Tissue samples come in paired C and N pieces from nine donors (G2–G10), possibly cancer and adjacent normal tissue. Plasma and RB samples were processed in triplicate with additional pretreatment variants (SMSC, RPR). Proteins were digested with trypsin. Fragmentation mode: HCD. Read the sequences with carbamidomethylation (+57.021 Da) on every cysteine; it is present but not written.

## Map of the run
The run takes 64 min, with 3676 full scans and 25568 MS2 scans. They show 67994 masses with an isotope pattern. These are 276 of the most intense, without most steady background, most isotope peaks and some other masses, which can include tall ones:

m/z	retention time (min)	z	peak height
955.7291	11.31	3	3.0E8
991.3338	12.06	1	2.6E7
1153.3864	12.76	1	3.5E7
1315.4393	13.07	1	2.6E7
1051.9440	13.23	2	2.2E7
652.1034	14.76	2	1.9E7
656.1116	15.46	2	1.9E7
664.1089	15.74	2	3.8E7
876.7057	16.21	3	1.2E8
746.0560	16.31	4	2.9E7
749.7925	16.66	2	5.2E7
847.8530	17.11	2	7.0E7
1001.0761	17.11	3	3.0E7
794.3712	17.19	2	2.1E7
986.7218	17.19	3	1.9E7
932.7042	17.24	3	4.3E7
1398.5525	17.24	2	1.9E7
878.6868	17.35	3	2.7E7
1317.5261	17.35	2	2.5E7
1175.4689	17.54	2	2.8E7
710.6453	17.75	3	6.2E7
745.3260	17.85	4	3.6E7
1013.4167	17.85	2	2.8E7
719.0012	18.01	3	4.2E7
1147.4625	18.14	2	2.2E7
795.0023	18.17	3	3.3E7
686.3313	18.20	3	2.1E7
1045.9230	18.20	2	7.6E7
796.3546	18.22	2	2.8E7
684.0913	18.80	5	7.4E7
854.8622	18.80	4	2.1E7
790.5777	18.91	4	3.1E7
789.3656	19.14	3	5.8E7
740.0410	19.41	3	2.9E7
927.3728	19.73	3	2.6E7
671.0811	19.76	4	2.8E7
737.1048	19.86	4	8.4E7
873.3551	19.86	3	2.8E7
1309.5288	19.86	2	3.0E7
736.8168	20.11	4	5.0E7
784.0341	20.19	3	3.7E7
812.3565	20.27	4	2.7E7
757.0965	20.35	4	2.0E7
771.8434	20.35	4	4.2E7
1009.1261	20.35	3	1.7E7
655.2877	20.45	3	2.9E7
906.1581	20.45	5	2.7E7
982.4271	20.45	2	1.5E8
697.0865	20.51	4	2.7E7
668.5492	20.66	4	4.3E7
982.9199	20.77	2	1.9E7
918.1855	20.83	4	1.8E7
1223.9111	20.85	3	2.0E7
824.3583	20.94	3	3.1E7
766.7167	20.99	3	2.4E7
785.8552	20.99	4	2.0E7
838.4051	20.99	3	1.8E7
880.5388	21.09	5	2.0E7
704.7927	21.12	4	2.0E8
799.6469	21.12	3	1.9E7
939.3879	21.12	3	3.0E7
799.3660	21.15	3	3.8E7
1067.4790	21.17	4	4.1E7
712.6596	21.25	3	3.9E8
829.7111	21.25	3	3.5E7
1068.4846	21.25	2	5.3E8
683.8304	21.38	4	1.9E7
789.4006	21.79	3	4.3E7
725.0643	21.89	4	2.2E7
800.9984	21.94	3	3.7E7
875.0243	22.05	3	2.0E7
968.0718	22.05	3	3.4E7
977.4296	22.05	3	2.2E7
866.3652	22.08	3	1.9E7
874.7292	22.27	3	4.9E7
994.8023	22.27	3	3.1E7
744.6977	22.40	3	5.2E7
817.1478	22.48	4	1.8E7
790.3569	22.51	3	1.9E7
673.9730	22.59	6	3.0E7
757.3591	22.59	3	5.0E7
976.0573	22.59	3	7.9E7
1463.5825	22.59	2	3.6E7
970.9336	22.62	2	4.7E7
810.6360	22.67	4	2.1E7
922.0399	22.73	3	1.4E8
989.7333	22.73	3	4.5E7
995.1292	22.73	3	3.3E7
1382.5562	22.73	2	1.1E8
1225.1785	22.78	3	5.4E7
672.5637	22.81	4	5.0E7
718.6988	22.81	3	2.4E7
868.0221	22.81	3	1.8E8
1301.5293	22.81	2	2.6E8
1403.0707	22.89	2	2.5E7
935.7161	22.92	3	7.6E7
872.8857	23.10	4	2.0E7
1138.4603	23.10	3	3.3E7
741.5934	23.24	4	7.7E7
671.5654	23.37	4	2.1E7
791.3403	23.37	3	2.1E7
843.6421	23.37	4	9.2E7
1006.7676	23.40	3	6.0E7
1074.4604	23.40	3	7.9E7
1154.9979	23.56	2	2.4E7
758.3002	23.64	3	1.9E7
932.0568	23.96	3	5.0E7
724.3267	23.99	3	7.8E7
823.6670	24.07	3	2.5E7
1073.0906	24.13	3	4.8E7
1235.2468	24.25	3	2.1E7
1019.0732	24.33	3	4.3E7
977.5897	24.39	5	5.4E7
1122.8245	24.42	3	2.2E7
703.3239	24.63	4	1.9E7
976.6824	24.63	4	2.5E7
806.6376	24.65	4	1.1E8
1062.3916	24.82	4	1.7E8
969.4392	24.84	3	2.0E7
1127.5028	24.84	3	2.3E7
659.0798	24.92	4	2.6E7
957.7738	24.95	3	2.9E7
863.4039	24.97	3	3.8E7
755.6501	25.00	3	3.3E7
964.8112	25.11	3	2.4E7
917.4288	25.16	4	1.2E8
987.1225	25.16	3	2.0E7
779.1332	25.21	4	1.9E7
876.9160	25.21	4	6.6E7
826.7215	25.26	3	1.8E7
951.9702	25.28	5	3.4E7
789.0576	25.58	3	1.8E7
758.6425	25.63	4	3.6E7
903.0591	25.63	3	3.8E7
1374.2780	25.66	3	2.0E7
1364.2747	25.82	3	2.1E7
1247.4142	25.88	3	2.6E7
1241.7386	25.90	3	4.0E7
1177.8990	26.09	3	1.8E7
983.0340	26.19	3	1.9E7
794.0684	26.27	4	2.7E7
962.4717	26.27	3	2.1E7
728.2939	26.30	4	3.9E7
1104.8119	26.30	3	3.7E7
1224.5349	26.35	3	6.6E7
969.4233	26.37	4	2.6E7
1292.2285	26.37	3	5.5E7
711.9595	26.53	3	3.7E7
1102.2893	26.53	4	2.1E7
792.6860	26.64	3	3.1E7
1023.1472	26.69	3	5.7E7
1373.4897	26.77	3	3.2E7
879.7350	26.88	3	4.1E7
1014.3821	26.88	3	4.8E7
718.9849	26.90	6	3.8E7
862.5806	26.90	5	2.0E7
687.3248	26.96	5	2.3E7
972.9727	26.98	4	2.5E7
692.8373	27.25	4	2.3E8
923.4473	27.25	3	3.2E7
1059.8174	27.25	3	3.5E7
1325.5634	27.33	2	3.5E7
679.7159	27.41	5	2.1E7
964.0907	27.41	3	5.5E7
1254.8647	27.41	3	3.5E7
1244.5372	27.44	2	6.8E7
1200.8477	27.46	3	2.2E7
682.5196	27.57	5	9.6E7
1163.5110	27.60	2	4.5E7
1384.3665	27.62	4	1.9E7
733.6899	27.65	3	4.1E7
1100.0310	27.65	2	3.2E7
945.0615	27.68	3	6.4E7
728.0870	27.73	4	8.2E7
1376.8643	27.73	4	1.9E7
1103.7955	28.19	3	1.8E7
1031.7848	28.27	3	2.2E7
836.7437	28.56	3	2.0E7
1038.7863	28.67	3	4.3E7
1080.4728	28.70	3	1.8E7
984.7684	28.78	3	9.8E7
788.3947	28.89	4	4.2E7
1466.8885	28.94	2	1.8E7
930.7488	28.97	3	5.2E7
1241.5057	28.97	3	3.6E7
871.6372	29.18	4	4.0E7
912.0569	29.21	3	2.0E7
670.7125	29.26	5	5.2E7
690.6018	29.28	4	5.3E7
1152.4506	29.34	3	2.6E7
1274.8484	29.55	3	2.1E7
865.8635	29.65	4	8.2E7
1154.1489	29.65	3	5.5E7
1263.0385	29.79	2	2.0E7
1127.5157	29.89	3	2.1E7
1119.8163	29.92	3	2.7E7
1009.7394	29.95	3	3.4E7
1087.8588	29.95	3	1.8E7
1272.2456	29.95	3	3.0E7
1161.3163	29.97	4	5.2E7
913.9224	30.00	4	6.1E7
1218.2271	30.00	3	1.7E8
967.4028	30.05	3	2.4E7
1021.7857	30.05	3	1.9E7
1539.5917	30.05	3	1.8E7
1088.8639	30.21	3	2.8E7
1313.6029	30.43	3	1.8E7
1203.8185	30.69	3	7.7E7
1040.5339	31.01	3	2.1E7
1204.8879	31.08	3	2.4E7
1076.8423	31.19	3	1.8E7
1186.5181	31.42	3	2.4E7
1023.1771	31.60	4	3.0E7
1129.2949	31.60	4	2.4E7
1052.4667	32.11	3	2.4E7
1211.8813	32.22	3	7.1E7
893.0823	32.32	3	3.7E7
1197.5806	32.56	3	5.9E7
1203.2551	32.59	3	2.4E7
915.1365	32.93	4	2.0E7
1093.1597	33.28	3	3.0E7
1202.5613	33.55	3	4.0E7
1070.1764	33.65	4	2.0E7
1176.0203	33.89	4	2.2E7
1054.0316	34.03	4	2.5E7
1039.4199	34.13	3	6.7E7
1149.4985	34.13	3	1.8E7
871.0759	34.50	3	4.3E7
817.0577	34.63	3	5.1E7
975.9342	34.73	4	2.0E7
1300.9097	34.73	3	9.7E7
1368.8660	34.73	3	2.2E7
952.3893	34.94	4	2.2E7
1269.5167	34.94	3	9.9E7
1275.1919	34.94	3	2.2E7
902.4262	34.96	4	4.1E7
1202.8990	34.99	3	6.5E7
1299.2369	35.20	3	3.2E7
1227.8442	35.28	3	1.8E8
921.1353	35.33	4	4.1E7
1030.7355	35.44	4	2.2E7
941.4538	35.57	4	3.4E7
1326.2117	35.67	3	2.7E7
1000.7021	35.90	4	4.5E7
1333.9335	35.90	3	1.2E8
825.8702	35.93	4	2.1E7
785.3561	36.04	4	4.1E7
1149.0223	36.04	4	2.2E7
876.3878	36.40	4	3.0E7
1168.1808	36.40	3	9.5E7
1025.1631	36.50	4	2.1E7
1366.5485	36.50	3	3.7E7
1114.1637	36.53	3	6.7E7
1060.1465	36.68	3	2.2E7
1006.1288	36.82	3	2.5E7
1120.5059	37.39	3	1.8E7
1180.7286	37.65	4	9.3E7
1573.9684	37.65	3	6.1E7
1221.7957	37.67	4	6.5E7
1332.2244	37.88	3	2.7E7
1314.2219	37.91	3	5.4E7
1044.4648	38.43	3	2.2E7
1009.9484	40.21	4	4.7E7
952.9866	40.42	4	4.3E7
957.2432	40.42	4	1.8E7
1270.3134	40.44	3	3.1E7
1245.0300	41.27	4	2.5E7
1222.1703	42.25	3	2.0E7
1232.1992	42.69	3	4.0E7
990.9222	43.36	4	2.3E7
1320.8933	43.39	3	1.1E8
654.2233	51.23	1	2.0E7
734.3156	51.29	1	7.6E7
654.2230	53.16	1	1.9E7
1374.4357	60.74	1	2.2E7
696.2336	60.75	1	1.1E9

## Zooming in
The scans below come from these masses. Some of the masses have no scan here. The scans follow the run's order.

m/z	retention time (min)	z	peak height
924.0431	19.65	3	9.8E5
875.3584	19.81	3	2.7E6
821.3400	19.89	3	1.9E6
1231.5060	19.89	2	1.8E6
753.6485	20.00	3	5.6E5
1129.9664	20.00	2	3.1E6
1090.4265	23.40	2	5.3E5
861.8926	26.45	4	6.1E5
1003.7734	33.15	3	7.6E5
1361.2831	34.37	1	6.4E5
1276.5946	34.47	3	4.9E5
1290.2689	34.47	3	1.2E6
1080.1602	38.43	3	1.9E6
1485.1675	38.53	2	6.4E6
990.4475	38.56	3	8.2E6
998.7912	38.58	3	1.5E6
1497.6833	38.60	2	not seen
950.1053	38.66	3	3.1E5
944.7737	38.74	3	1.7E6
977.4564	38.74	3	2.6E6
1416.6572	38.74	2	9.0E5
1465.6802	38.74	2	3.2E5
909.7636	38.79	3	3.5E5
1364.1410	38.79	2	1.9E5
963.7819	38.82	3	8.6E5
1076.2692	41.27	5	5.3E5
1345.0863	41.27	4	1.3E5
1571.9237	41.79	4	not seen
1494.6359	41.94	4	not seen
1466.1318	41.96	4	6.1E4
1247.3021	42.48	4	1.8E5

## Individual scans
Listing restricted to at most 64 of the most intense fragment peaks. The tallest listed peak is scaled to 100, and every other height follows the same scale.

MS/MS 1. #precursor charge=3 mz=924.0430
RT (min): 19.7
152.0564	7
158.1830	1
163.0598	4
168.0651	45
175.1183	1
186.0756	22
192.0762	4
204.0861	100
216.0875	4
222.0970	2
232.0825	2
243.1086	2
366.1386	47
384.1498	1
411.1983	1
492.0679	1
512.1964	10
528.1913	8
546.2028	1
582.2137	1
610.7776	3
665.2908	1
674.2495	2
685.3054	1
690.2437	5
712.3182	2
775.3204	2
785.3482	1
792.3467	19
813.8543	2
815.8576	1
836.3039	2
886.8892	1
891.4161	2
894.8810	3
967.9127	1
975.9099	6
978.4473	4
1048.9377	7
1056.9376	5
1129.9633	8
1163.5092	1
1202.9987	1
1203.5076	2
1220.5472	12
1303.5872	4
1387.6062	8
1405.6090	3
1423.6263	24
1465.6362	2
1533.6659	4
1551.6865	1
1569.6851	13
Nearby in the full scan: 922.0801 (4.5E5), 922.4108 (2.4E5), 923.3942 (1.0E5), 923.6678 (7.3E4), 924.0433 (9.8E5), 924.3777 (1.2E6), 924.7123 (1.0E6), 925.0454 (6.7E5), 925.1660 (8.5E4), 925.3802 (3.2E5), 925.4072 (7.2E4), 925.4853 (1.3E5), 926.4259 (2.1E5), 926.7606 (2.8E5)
Peak assignments: 204.09 oxonium HexNAc, 366.14 oxonium HexHexNAc, 168.07 oxonium HexNAc-2H2O, 1423.63 Y1, 186.08 oxonium HexNAc-H2O, 792.35 y6, 1569.69 Y1+Fuc, 1220.55 Y0, 512.20 oxonium HexHexNAcFuc, 528.19 oxonium Hex2HexNAc, 975.91 Y4^2+, 1056.94 Y5^2+, 978.45 y8, 894.88 Y3^2+, 610.78 Y0^2+, 712.32 Y1^2+, 775.32 y6-NH3, 891.42 y7, 243.11 b2, 813.85 Y2^2+, 175.12 y1, 886.89 Y2+Fuc^2+, 411.20 b4-H2O, 785.35 Y1+Fuc^2+, 582.21 y4
Candidate peptides:
  NQSVPLSCCR with an N-glycan of about 1550 Da, composition not settled	probable

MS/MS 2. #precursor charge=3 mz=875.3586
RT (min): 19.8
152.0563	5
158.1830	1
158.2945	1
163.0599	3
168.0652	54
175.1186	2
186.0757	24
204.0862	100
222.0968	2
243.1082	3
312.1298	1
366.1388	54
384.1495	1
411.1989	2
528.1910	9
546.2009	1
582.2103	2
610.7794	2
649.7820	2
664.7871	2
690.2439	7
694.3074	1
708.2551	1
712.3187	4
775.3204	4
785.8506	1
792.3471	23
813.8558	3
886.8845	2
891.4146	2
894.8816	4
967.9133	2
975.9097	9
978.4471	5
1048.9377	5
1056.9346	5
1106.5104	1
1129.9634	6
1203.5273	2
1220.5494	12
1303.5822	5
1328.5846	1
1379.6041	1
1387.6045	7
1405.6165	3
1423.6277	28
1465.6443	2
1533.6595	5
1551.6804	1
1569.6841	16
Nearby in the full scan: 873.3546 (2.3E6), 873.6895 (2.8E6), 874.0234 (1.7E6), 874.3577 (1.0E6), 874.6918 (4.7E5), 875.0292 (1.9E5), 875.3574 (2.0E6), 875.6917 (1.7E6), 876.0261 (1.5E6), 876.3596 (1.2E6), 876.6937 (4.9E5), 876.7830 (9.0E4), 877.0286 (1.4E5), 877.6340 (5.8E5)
Peak assignments: 204.09 oxonium HexNAc, 168.07 oxonium HexNAc-2H2O, 366.14 oxonium HexHexNAc, 1423.63 Y1, 186.08 oxonium HexNAc-H2O, 792.35 y6, 1569.68 Y1+Fuc, 1220.55 Y0, 528.19 oxonium Hex2HexNAc, 975.91 Y4^2+, 1056.93 Y5^2+, 978.45 y8, 894.88 Y3^2+, 775.32 y6-NH3, 712.32 Y1^2+, 813.86 Y2^2+, 243.11 b2, 582.21 y4, 411.20 b4-H2O, 175.12 y1, 886.88 Y2+Fuc^2+, 610.78 Y0^2+, 891.41 y7, 1106.51 y9, 312.13 b3-H2O
Candidate peptides:
  N(HexNAc3Hex4Fuc1)QSVPLSCCR	probable

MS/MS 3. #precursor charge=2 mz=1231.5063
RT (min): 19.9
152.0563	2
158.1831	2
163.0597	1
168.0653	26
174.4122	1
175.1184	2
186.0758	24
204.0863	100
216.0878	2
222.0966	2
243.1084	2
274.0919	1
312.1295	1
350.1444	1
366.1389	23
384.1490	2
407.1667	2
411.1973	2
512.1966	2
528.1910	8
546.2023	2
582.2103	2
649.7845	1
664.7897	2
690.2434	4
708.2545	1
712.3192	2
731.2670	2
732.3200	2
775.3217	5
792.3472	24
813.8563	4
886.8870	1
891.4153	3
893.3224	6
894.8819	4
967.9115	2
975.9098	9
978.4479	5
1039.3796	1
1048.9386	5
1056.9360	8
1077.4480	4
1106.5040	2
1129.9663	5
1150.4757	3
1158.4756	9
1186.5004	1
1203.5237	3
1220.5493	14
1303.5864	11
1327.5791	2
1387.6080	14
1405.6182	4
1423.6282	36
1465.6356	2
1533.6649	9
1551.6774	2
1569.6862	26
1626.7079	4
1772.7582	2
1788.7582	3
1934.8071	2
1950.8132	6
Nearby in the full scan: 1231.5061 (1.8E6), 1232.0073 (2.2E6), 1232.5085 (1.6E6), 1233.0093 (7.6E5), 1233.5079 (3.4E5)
Peak assignments: 204.09 oxonium HexNAc, 1423.63 Y1, 168.07 oxonium HexNAc-2H2O, 1569.69 Y1+Fuc, 792.35 y6, 186.08 oxonium HexNAc-H2O, 366.14 oxonium HexHexNAc, 1220.55 Y0, 975.91 Y4^2+, 528.19 oxonium Hex2HexNAc, 1056.94 Y5^2+, 1950.81 Y4, 978.45 y8, 775.32 y6-NH3, 894.88 Y3^2+, 1626.71 Y2, 813.86 Y2^2+, 891.42 y7, 1788.76 Y3, 243.11 b2, 712.32 Y1^2+, 1772.76 Y2+Fuc, 582.21 y4, 175.12 y1, 411.20 b4-H2O, 512.20 oxonium HexHexNAcFuc, 1106.50 y9, 312.13 b3-H2O, 886.89 Y2+Fuc^2+
Candidate peptides:
  N(HexNAc3Hex3Fuc1)QSVPLSCCR	probable

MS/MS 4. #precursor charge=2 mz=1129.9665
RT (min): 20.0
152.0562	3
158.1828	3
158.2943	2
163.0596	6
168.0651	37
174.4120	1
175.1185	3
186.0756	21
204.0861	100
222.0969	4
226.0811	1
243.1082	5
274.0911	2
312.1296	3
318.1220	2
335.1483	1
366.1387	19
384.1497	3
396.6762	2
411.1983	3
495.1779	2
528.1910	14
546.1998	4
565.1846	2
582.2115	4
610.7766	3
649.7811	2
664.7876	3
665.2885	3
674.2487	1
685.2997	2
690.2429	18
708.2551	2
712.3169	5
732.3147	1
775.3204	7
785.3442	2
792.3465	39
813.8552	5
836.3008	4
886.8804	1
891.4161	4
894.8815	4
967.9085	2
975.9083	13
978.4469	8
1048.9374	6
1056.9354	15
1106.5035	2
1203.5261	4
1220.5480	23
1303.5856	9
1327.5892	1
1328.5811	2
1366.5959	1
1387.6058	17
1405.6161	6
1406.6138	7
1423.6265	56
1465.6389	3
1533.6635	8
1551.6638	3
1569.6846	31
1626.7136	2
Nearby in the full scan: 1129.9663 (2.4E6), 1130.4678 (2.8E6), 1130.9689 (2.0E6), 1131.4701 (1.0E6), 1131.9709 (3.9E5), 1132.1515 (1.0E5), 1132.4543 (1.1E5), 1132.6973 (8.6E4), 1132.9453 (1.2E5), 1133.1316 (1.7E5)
Peak assignments: 204.09 oxonium HexNAc, 1423.63 Y1, 792.35 y6, 168.07 oxonium HexNAc-2H2O, 1569.68 Y1+Fuc, 1220.55 Y0, 186.08 oxonium HexNAc-H2O, 366.14 oxonium HexHexNAc, 1056.94 Y5^2+, 528.19 oxonium Hex2HexNAc, 975.91 Y4^2+, 978.45 y8, 775.32 y6-NH3, 712.32 Y1^2+, 813.86 Y2^2+, 243.11 b2, 894.88 Y3^2+, 891.42 y7, 582.21 y4, 312.13 b3-H2O, 411.20 b4-H2O, 175.12 y1, 610.78 Y0^2+, 1626.71 Y2, 785.34 Y1+Fuc^2+, 565.18 y4-NH3, 1106.50 y9, 396.68 y6^2+, 318.12 y2-NH3, 495.18 y3, 335.15 y2, 886.88 Y2+Fuc^2+, 226.08 b2-NH3
Candidate peptides:
  N(HexNAc2Hex3Fuc1)QSVPLSCCR	probable

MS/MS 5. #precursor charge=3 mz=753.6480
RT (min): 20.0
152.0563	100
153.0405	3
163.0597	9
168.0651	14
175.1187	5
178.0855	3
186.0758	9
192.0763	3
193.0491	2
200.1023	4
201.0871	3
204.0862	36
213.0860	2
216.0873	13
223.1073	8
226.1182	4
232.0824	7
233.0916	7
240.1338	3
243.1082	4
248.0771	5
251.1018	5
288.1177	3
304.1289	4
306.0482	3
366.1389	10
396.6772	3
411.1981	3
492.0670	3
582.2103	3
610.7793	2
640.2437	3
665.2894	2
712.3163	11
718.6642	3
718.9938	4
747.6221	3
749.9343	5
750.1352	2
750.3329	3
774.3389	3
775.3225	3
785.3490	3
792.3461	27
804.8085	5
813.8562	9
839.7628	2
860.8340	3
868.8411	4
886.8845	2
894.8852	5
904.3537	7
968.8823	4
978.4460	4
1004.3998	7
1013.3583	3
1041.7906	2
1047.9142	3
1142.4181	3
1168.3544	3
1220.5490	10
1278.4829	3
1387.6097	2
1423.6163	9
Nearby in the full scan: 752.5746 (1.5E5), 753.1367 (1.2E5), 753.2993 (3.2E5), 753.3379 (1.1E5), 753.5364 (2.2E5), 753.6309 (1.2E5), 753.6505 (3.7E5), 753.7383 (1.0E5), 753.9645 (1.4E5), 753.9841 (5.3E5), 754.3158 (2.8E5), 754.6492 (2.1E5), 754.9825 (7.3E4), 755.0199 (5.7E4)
Peak assignments: 204.09 oxonium HexNAc, 792.35 y6, 168.07 oxonium HexNAc-2H2O, 712.32 Y1^2+, 1220.55 Y0, 366.14 oxonium HexHexNAc, 186.08 oxonium HexNAc-H2O, 813.86 Y2^2+, 1423.62 Y1, 175.12 y1, 894.89 Y3^2+, 978.45 y8, 243.11 b2, 396.68 y6^2+, 785.35 Y1+Fuc^2+, 582.21 y4, 411.20 b4-H2O, 774.34 y6-H2O, 775.32 y6-NH3, 886.88 Y2+Fuc^2+, 610.78 Y0^2+
Candidate peptides:
  N(HexNAc2Hex3Fuc1)QSVPLSCCR	probable

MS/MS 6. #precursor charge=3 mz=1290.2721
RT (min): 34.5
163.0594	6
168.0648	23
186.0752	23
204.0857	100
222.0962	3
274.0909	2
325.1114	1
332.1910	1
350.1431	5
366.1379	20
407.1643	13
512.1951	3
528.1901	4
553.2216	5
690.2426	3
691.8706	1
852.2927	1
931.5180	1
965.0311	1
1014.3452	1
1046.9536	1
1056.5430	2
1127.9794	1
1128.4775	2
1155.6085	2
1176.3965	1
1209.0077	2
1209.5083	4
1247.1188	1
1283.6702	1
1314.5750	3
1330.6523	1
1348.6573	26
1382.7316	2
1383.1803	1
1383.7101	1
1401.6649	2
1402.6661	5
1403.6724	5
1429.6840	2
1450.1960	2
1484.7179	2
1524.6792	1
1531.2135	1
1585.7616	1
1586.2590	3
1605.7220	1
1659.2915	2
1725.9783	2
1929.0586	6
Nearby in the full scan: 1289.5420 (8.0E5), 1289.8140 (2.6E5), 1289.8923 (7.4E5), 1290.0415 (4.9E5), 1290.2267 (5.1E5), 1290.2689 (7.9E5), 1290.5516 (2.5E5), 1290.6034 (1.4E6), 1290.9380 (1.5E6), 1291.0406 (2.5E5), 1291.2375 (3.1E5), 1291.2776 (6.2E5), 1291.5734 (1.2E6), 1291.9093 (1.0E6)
Peak assignments: none
Candidate peptides: none found

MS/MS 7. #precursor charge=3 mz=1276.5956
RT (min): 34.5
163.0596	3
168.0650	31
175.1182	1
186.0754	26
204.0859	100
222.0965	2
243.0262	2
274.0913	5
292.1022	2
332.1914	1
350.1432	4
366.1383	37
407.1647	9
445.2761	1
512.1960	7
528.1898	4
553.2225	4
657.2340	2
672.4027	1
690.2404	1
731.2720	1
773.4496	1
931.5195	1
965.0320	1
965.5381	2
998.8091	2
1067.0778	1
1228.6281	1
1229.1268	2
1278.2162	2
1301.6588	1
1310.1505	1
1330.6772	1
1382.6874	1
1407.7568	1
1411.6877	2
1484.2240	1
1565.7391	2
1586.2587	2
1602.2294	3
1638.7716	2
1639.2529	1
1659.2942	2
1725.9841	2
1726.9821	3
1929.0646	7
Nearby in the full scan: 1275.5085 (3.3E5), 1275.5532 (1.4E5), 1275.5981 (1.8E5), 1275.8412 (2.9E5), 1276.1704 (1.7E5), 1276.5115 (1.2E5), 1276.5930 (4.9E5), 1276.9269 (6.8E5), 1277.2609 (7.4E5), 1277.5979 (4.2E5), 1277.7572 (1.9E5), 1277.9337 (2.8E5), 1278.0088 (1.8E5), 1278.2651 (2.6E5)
Peak assignments: 204.09 oxonium HexNAc, 366.14 oxonium HexHexNAc, 168.07 oxonium HexNAc-2H2O, 186.08 oxonium HexNAc-H2O, 1929.06 Y1, 512.20 oxonium HexHexNAcFuc, 274.09 oxonium NeuAc-H2O, 528.19 oxonium Hex2HexNAc, 1726.98 Y0 iso1, 965.54 Y1^2+ iso1, 1725.98 Y0, 292.10 oxonium NeuAc, 1229.13 Y4^2+ iso1, 657.23 oxonium HexHexNAcNeuAc, 965.03 Y1^2+, 931.52 y10, 445.28 y4, 332.19 y3, 1228.63 Y4^2+, 672.40 y7, 773.45 y8
Candidate peptides:
  GLNIALVN(HexNAc5Hex4Fuc1NeuAc1)GTTGAVLGQK at M+1	probable

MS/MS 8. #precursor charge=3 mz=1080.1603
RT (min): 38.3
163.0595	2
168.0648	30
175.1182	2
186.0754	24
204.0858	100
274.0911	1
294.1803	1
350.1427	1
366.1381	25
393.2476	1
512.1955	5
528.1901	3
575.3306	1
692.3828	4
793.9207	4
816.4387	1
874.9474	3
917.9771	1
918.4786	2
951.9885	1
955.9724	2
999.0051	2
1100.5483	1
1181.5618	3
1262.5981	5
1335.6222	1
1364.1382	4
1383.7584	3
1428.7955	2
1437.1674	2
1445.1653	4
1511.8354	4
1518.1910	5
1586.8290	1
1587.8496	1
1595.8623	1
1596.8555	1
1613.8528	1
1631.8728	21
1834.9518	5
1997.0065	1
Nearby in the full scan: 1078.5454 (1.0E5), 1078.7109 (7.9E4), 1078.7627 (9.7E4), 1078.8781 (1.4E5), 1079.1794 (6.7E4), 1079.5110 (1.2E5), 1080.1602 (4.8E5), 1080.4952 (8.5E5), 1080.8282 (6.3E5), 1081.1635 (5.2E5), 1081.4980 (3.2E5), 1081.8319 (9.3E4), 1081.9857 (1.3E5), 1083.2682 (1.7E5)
Peak assignments: none
Candidate peptides: none found

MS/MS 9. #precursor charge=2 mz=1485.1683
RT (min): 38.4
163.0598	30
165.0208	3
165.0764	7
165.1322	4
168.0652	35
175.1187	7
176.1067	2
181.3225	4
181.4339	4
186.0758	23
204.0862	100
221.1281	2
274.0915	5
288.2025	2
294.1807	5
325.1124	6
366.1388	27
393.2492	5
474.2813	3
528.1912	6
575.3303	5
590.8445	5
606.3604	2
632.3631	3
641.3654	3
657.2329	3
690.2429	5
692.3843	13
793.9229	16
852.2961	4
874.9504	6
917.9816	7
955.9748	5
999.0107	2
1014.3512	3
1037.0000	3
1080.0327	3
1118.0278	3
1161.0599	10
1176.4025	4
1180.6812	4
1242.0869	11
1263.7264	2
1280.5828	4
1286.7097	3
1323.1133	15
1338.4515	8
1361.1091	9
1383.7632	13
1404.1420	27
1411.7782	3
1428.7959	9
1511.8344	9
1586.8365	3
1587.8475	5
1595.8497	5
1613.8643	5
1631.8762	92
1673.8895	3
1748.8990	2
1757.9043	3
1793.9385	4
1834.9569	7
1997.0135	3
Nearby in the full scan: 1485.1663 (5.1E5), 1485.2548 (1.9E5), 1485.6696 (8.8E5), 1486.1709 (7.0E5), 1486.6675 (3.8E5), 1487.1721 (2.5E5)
Peak assignments: 204.09 oxonium HexNAc, 1631.88 Y1, 168.07 oxonium HexNAc-2H2O, 366.14 oxonium HexHexNAc, 186.08 oxonium HexNAc-H2O, 1161.06 Y5^2+, 1428.80 Y0, 175.12 y1, 917.98 Y2^2+, 1834.96 Y2, 528.19 oxonium Hex2HexNAc, 294.18 int. PPV, 590.84 y10^2+, 575.33 y4, 393.25 int. PPVV, 1180.68 y10, 1997.01 Y3, 474.28 y3, 632.36 y11-H2O^2+, 1080.03 Y4^2+, 641.37 b6, 999.01 Y3^2+, 288.20 y2, 1263.73 y11-H2O, 606.36 int. PPVVNV, 221.13 a2
Candidate peptides:
  FTPPVVNVTWLR carrying about 1541 Da of N-glycan of unsettled composition	probable

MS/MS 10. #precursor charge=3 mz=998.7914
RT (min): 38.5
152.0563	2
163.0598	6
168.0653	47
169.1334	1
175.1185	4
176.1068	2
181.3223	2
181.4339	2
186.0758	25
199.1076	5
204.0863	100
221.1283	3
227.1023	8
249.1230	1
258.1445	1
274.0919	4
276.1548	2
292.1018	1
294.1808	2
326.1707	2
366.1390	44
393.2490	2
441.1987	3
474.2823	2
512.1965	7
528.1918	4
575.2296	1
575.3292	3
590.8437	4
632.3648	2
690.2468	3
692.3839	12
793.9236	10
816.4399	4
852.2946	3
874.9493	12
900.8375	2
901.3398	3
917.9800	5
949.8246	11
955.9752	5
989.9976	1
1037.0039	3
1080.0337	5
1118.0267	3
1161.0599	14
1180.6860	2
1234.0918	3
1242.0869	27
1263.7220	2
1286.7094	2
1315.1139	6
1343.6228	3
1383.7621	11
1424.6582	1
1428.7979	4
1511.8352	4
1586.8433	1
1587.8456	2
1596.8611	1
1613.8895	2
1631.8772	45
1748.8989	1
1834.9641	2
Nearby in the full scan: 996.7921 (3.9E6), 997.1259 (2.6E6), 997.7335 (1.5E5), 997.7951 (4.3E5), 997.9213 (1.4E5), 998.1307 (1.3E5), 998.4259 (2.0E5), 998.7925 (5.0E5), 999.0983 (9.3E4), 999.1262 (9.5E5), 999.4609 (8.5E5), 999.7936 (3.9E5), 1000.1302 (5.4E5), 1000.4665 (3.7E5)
Peak assignments: 204.09 oxonium HexNAc, 168.07 oxonium HexNAc-2H2O, 1631.88 Y1, 366.14 oxonium HexHexNAc, 186.08 oxonium HexNAc-H2O, 1161.06 Y5^2+, 512.20 oxonium HexHexNAcFuc, 199.11 int. TP, 1080.03 Y4^2+, 917.98 Y2^2+, 528.19 oxonium Hex2HexNAc, 590.84 y10^2+, 1428.80 Y0, 816.44 Y1^2+, 175.12 y1, 575.33 y4, 221.13 a2, 1180.69 y10, 1834.96 Y2, 294.18 int. PPV, 474.28 y3, 393.25 int. PPVV, 1263.72 y11-H2O, 632.36 y11-H2O^2+, 249.12 b2
Candidate peptides:
  FTPPVVNVTWLR with an N-glycan of about 1566 Da, composition not settled	probable

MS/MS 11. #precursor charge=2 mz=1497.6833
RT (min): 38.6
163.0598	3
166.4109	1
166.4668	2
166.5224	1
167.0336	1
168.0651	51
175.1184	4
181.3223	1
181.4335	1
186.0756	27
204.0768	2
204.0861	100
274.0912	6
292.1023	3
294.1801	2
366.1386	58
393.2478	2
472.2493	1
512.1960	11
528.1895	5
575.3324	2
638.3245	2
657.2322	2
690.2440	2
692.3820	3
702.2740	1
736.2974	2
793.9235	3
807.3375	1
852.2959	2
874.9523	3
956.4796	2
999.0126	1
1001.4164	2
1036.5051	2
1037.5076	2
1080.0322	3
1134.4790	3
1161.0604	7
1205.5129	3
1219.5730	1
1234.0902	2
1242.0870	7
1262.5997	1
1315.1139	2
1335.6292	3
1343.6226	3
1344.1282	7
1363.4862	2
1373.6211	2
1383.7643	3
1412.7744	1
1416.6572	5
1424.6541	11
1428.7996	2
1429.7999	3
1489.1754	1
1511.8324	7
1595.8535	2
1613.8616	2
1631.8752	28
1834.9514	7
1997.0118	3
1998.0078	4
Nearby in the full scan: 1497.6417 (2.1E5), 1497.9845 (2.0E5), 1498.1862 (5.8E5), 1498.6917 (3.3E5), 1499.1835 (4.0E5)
Peak assignments: none
Candidate peptides: unassigned

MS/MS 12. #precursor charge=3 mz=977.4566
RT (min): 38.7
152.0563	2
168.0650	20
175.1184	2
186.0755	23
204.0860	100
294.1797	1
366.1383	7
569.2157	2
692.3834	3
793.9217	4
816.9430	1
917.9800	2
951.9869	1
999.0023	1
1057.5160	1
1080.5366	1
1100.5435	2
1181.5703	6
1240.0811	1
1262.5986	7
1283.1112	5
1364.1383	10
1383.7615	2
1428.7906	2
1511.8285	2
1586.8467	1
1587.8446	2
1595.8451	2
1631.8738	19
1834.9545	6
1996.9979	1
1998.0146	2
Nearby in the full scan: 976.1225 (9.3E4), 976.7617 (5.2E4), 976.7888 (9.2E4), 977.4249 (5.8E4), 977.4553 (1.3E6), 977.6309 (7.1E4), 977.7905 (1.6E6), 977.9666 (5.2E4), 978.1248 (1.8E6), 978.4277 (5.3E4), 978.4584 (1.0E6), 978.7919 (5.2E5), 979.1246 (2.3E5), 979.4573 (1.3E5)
Peak assignments: none
Candidate peptides: unknown

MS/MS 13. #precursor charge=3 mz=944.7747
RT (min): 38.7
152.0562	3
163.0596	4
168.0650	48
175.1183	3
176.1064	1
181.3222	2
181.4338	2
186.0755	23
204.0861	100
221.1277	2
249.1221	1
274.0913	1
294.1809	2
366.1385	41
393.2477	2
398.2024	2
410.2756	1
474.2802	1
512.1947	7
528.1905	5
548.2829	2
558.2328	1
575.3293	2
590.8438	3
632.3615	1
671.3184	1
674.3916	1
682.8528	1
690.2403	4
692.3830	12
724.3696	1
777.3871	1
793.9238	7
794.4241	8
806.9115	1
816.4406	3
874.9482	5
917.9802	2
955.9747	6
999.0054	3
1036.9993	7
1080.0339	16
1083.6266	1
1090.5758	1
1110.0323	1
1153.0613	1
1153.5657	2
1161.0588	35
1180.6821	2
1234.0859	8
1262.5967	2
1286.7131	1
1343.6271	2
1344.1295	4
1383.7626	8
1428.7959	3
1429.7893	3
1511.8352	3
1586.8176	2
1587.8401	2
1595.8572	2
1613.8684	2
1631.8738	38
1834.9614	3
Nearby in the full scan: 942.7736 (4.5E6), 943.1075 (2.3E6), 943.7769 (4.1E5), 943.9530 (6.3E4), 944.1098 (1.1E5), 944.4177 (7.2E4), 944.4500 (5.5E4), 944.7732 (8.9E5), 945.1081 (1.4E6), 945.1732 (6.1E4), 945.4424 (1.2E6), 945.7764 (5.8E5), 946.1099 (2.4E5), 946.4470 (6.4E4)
Peak assignments: 204.09 oxonium HexNAc, 168.07 oxonium HexNAc-2H2O, 366.14 oxonium HexHexNAc, 1631.87 Y1, 1161.06 Y5^2+, 186.08 oxonium HexNAc-H2O, 1080.03 Y4^2+, 512.19 oxonium HexHexNAcFuc, 528.19 oxonium Hex2HexNAc, 816.44 Y1^2+, 175.12 y1, 1429.79 Y0 iso1, 999.01 Y3^2+, 1834.96 Y2, 1428.80 Y0, 590.84 y10^2+, 575.33 y4, 917.98 Y2^2+, 294.18 int. PPV, 221.13 a2, 393.25 int. PPVV, 1180.68 y10, 474.28 y3, 674.39 y5, 249.12 b2, 1083.63 y9, 632.36 y11-H2O^2+
Candidate peptides:
  FTPPVVN(HexNAc3Hex4Fuc1)VTWLR	probable

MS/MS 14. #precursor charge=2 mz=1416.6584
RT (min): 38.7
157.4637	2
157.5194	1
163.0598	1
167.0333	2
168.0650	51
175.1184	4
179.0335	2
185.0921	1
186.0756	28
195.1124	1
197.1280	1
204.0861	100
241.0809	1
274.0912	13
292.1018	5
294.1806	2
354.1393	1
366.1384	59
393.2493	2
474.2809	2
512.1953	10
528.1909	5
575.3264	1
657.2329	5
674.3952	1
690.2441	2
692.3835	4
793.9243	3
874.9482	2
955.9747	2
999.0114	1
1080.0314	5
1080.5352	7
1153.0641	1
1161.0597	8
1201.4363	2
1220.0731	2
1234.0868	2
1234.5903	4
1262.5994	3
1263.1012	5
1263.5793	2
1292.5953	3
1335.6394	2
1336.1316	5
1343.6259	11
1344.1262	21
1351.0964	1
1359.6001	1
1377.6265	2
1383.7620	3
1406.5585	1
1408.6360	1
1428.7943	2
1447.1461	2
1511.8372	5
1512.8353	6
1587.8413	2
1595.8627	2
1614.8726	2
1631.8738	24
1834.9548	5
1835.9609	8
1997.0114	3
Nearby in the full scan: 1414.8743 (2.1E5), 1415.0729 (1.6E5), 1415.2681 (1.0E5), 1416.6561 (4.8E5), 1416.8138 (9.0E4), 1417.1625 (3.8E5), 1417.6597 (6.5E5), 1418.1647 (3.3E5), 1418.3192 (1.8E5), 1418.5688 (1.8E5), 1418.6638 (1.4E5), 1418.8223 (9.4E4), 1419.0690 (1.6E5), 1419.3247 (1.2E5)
Peak assignments: 204.09 oxonium HexNAc, 366.14 oxonium HexHexNAc, 168.07 oxonium HexNAc-2H2O, 186.08 oxonium HexNAc-H2O, 1631.87 Y1, 512.20 oxonium HexHexNAcFuc, 1835.96 Y2 iso1, 1161.06 Y5^2+, 1080.54 Y4^2+ iso1, 528.19 oxonium Hex2HexNAc, 1080.03 Y4^2+, 1834.95 Y2, 175.12 y1, 1997.01 Y3, 1428.79 Y0, 294.18 int. PPV, 393.25 int. PPVV, 474.28 y3, 999.01 Y3^2+, 575.33 y4, 195.11 int. PP, 674.40 y5, 197.13 int. PV
Candidate peptides:
  FTPPVVNVTWLR, glycosylated (about 1404 Da of glycan, composition uncertain)	probable

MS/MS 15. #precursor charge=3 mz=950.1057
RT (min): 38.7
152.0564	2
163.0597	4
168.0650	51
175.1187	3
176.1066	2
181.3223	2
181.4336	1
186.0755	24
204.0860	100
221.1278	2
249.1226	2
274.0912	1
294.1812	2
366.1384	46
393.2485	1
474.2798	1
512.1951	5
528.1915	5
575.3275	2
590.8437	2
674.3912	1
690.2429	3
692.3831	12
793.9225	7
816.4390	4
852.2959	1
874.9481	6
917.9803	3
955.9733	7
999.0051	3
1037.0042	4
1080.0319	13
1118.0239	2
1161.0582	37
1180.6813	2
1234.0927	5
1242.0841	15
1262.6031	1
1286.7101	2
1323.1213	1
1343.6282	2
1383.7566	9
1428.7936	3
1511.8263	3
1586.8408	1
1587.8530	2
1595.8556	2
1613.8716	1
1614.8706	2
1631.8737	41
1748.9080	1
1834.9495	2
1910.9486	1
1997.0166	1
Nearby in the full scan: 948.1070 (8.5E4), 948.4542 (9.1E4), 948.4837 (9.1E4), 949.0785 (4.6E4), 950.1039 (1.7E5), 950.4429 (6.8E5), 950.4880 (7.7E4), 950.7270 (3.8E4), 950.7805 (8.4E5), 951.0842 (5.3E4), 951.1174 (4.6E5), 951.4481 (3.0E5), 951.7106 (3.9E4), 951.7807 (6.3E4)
Peak assignments: 204.09 oxonium HexNAc, 168.07 oxonium HexNAc-2H2O, 366.14 oxonium HexHexNAc, 1631.87 Y1, 1161.06 Y5^2+, 186.08 oxonium HexNAc-H2O, 1080.03 Y4^2+, 528.19 oxonium Hex2HexNAc, 816.44 Y1^2+, 1428.79 Y0, 175.12 y1, 917.98 Y2^2+, 999.01 Y3^2+, 1834.95 Y2, 1180.68 y10, 575.33 y4, 294.18 int. PPV, 249.12 b2, 221.13 a2, 590.84 y10^2+, 674.39 y5, 393.25 int. PPVV, 474.28 y3, 1997.02 Y3
Candidate peptides:
  FTPPVVNVTWLR, glycosylated (about 1420 Da of glycan, composition uncertain)	probable

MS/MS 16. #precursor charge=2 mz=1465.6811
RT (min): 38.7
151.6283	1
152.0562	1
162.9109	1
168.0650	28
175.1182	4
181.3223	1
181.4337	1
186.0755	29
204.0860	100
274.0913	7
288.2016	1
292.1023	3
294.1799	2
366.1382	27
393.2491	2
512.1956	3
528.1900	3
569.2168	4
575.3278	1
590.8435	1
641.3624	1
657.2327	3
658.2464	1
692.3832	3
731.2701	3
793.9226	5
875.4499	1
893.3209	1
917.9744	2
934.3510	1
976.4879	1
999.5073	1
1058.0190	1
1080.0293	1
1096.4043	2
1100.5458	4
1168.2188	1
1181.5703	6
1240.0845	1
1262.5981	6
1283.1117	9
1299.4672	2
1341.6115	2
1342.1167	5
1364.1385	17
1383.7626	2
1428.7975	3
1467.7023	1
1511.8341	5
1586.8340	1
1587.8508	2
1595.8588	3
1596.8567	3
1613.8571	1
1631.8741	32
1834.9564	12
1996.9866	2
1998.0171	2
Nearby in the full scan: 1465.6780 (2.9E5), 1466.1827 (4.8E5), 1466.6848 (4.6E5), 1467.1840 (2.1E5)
Peak assignments: 204.09 oxonium HexNAc, 1631.87 Y1, 186.08 oxonium HexNAc-H2O, 168.07 oxonium HexNAc-2H2O, 366.14 oxonium HexHexNAc, 1834.96 Y2, 175.12 y1, 1428.80 Y0, 528.19 oxonium Hex2HexNAc, 294.18 int. PPV, 917.97 Y2^2+, 1996.99 Y3, 393.25 int. PPVV, 288.20 y2, 575.33 y4, 590.84 y10^2+, 1080.03 Y4^2+, 641.36 b6
Candidate peptides:
  FTPPVVNVTWLR carrying about 1502 Da of N-glycan of unsettled composition	probable

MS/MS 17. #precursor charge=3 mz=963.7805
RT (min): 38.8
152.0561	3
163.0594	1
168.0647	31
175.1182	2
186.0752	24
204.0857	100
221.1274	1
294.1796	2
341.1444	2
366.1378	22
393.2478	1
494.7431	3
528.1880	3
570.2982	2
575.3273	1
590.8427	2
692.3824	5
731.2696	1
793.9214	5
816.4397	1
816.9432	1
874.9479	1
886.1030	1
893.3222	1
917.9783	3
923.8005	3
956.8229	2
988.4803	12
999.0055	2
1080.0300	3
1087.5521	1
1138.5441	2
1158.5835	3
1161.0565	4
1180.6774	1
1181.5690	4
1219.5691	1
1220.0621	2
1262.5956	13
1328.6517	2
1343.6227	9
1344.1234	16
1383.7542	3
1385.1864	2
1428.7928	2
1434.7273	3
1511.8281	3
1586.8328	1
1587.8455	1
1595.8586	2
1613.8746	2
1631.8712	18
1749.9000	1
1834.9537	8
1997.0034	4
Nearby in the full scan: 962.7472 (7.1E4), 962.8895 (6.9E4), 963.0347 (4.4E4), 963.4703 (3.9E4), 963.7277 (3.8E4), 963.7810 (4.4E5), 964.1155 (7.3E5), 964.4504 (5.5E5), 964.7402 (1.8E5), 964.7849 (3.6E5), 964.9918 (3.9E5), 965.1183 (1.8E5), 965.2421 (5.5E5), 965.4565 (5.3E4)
Peak assignments: 204.09 oxonium HexNAc, 168.06 oxonium HexNAc-2H2O, 186.08 oxonium HexNAc-H2O, 366.14 oxonium HexHexNAc, 1631.87 Y1, 1834.95 Y2, 1997.00 Y3, 1161.06 Y5^2+, 528.19 oxonium Hex2HexNAc, 917.98 Y2^2+, 1080.03 Y4^2+, 175.12 y1, 1428.79 Y0, 999.01 Y3^2+, 590.84 y10^2+, 294.18 int. PPV, 575.33 y4, 816.94 Y1^2+ iso1, 221.13 a2, 393.25 int. PPVV, 1180.68 y10, 816.44 Y1^2+
Candidate peptides:
  FTPPVVN(HexNAc4Hex4)VTWLR	probable

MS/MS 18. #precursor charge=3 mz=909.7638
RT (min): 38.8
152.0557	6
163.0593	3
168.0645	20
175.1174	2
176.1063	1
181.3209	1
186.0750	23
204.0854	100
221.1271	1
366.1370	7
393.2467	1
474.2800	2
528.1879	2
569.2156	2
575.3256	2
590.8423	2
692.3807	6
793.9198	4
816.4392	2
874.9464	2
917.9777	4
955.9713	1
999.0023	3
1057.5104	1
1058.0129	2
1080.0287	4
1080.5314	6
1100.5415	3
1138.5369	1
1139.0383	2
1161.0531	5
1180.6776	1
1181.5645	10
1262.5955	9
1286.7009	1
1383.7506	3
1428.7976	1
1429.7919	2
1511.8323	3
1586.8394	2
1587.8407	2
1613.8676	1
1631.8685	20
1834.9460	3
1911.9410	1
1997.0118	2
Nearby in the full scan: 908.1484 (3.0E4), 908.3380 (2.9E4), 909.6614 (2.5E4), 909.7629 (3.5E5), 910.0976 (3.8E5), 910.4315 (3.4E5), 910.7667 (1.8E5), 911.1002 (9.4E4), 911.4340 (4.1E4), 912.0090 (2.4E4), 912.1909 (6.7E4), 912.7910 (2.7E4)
Peak assignments: 204.09 oxonium HexNAc, 186.08 oxonium HexNAc-H2O, 1631.87 Y1, 168.06 oxonium HexNAc-2H2O, 366.14 oxonium HexHexNAc, 1080.53 Y4^2+ iso1, 1161.05 Y5^2+, 1080.03 Y4^2+, 917.98 Y2^2+, 1834.95 Y2, 999.00 Y3^2+, 175.12 y1, 816.44 Y1^2+, 1997.01 Y3, 528.19 oxonium Hex2HexNAc, 1429.79 Y0 iso1, 575.33 y4, 474.28 y3, 590.84 y10^2+, 1428.80 Y0, 393.25 int. PPVV, 1180.68 y10, 221.13 a2
Candidate peptides:
  FTPPVVN(HexNAc4Hex3)VTWLR	probable

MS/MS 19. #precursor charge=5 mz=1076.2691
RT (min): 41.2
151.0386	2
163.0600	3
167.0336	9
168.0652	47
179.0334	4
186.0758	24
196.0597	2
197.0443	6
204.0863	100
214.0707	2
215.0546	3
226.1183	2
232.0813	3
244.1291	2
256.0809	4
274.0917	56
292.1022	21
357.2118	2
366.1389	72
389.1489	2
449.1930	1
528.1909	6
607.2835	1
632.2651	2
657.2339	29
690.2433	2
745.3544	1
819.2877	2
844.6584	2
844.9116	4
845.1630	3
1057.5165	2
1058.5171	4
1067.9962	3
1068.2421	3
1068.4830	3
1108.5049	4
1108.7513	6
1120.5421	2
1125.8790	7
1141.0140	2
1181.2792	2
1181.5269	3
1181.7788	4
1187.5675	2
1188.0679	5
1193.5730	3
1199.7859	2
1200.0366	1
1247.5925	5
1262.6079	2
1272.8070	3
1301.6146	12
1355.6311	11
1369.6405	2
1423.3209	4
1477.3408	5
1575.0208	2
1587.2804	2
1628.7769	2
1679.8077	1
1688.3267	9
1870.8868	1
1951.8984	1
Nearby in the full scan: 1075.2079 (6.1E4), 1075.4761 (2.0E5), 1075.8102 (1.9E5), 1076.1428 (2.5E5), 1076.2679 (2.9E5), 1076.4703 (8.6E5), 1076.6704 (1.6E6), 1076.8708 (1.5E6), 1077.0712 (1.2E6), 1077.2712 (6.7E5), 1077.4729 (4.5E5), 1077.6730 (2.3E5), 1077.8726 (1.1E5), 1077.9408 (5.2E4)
Peak assignments: 204.09 oxonium HexNAc, 366.14 oxonium HexHexNAc, 274.09 oxonium NeuAc-H2O, 168.07 oxonium HexNAc-2H2O, 657.23 oxonium HexHexNAcNeuAc, 186.08 oxonium HexNAc-H2O, 292.10 oxonium NeuAc, 1301.61 Y4^3+, 1355.63 Y5^3+, 1688.33 Y1^2+, 1125.88 Y1^3+, 528.19 oxonium Hex2HexNAc, 1247.59 Y3^3+, 1108.50 y19^2+, 844.91 Y1^4+ iso1, 845.16 Y1^4+ iso2, 1193.57 Y2^3+, 226.12 b2-H2O, 244.13 b2, 632.27 b5, 357.21 b3, 389.15 int. ICD, 844.66 Y1^4+, 1262.61 y22-NH3^2+, 1057.52 b18^2+, 745.35 b6, 607.28 y5, 1870.89 Y3^2+, 1951.90 Y4^2+
Candidate peptides:
  DKICDLLVANNHFAHFFAPQN(HexNAc4Hex5NeuAc2)LTNMNK	probable

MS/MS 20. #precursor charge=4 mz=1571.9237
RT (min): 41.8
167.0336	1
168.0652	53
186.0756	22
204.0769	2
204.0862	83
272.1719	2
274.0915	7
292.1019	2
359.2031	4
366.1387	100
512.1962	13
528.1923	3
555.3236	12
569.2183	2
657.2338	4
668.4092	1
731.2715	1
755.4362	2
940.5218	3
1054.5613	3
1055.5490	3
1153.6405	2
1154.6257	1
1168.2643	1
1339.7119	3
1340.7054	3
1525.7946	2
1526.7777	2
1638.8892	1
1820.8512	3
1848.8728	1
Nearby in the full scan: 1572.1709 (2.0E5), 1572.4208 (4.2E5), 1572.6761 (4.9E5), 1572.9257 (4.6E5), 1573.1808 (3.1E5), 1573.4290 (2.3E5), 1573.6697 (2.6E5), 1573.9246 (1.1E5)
Peak assignments: none
Candidate peptides: no confident match

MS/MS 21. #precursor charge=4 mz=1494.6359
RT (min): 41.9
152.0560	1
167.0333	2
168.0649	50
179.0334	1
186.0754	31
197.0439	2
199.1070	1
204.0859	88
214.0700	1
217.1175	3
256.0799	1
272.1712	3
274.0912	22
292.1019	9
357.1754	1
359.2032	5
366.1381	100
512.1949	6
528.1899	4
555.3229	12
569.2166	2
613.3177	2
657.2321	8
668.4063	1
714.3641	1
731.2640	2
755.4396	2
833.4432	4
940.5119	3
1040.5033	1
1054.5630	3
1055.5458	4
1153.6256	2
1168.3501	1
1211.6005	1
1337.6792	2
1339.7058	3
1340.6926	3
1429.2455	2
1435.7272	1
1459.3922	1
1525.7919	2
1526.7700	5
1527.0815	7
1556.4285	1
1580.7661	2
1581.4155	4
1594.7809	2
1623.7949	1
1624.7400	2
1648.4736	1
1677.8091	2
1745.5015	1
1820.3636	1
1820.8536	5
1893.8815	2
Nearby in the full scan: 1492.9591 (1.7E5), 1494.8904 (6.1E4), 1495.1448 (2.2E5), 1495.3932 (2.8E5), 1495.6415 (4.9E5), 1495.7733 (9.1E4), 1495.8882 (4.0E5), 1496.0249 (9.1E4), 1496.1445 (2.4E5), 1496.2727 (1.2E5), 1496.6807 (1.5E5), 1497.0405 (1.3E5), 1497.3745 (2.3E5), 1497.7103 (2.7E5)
Peak assignments: none
Candidate peptides: no peptide assigned

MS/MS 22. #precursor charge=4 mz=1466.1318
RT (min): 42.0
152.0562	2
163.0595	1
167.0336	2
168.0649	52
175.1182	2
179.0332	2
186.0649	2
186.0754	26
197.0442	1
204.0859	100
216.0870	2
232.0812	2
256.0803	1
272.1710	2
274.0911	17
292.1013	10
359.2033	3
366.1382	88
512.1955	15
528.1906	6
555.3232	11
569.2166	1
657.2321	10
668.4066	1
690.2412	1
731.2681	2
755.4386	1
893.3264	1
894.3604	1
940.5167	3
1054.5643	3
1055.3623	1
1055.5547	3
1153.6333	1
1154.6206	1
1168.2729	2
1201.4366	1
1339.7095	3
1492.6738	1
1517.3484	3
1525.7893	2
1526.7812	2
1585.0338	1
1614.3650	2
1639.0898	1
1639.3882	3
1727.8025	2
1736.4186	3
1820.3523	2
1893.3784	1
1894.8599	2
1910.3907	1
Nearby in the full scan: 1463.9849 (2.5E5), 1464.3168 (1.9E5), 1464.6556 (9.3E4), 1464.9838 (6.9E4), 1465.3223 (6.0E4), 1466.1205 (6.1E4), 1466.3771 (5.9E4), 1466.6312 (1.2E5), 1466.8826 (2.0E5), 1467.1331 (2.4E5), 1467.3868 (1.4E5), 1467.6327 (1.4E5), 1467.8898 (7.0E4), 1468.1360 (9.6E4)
Peak assignments: 204.09 oxonium HexNAc, 366.14 oxonium HexHexNAc, 168.06 oxonium HexNAc-2H2O, 186.08 oxonium HexNAc-H2O, 274.09 oxonium NeuAc-H2O, 512.20 oxonium HexHexNAcFuc, 555.32 y5, 292.10 oxonium NeuAc, 657.23 oxonium HexHexNAcNeuAc, 528.19 oxonium Hex2HexNAc, 359.20 y3, 940.52 y9, 1339.71 y12, 1054.56 y10, 1526.78 y13 iso1, 1525.79 y13, 1820.35 Y1^2+, 272.17 y2, 175.12 y1, 1153.63 y11, 755.44 y7, 1893.38 Y1+Fuc^2+, 894.36 b8, 668.41 y6
Candidate peptides:
  DAVAFTCEPEAQN(HexNAc5Hex6Fuc1NeuAc1)TTYLWWVNGQSLPVSPR	probable

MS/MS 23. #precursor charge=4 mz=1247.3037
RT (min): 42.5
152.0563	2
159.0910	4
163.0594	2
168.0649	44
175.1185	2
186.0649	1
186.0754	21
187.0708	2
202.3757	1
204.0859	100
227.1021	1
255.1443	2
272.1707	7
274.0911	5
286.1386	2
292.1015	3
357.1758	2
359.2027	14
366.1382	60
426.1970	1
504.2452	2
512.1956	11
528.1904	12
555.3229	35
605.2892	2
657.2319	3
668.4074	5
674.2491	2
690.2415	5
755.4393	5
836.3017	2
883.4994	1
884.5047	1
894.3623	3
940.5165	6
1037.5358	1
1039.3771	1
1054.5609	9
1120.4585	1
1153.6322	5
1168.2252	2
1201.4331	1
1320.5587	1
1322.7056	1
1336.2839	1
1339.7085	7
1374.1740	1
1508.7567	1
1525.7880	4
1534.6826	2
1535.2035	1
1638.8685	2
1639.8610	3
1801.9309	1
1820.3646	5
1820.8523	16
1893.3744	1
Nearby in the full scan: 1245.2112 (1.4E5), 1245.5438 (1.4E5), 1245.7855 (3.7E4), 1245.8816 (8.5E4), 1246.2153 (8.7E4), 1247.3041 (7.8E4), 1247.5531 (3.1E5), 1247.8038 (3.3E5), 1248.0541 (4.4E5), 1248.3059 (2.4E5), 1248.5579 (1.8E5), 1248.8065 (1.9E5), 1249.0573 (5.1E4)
Peak assignments: 204.09 oxonium HexNAc, 366.14 oxonium HexHexNAc, 168.06 oxonium HexNAc-2H2O, 555.32 y5, 186.08 oxonium HexNAc-H2O, 1820.85 Y1^2+ iso1, 359.20 y3, 528.19 oxonium Hex2HexNAc, 512.20 oxonium HexHexNAcFuc, 1054.56 y10, 1339.71 y12, 272.17 y2, 940.52 y9, 1153.63 y11, 668.41 y6, 755.44 y7, 1820.36 Y1^2+, 1525.79 y13, 159.09 immonium W, 894.36 b8, 1639.86 y14 iso1, 1638.87 y14, 286.14 b3, 357.18 b4, 504.25 b5, 187.07 b2, 255.14 y2-NH3, 605.29 b6, 175.12 y1, 1801.93 y15, 1893.37 Y1+Fuc^2+, 1120.46 b10, 426.20 int. PEAQ, 1037.54 y10-NH3, 227.10 int. EP, 883.50 y8, 1508.76 y13-NH3
Candidate peptides:
  DAVAFTCEPEAQNTTYLWWVNGQSLPVSPR, glycosylated (about 1550 Da of glycan, composition uncertain)	probable

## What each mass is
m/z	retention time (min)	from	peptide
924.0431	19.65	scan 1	NQSVPLSCCR with an N-glycan of about 1550 Da, composition not settled
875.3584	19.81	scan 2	N(HexNAc3Hex4Fuc1)QSVPLSCCR
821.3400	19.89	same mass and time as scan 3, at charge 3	N(HexNAc3Hex3Fuc1)QSVPLSCCR
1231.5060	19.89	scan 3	N(HexNAc3Hex3Fuc1)QSVPLSCCR
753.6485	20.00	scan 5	N(HexNAc2Hex3Fuc1)QSVPLSCCR
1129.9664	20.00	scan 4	N(HexNAc2Hex3Fuc1)QSVPLSCCR
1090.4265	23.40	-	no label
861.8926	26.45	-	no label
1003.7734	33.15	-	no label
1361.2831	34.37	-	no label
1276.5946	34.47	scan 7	GLNIALVN(HexNAc5Hex4Fuc1NeuAc1)GTTGAVLGQK at M+1
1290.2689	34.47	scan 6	no label
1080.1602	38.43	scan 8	no label
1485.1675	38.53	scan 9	FTPPVVNVTWLR carrying about 1541 Da of N-glycan of unsettled composition
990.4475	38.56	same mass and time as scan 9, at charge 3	FTPPVVNVTWLR carrying about 1541 Da of N-glycan of unsettled composition
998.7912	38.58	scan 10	FTPPVVNVTWLR with an N-glycan of about 1566 Da, composition not settled
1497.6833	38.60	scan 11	no label
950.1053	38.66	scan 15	FTPPVVNVTWLR, glycosylated (about 1420 Da of glycan, composition uncertain)
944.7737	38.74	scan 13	FTPPVVN(HexNAc3Hex4Fuc1)VTWLR
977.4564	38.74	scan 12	no label
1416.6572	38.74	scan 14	FTPPVVNVTWLR carrying about 1404 Da of N-glycan of unsettled composition
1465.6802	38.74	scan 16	FTPPVVNVTWLR carrying about 1502 Da of N-glycan of unsettled composition
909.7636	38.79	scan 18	FTPPVVN(HexNAc4Hex3)VTWLR
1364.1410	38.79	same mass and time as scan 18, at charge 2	FTPPVVN(HexNAc4Hex3)VTWLR
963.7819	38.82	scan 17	FTPPVVN(HexNAc4Hex4)VTWLR
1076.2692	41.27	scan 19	DKICDLLVANNHFAHFFAPQN(HexNAc4Hex5NeuAc2)LTNMNK
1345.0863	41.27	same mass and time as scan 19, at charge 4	DKICDLLVANNHFAHFFAPQN(HexNAc4Hex5NeuAc2)LTNMNK
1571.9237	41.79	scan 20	no label
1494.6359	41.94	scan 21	no label
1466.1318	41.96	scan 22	DAVAFTCEPEAQN(HexNAc5Hex6Fuc1NeuAc1)TTYLWWVNGQSLPVSPR
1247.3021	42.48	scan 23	DAVAFTCEPEAQNTTYLWWVNGQSLPVSPR with an N-glycan of about 1550 Da, composition not settled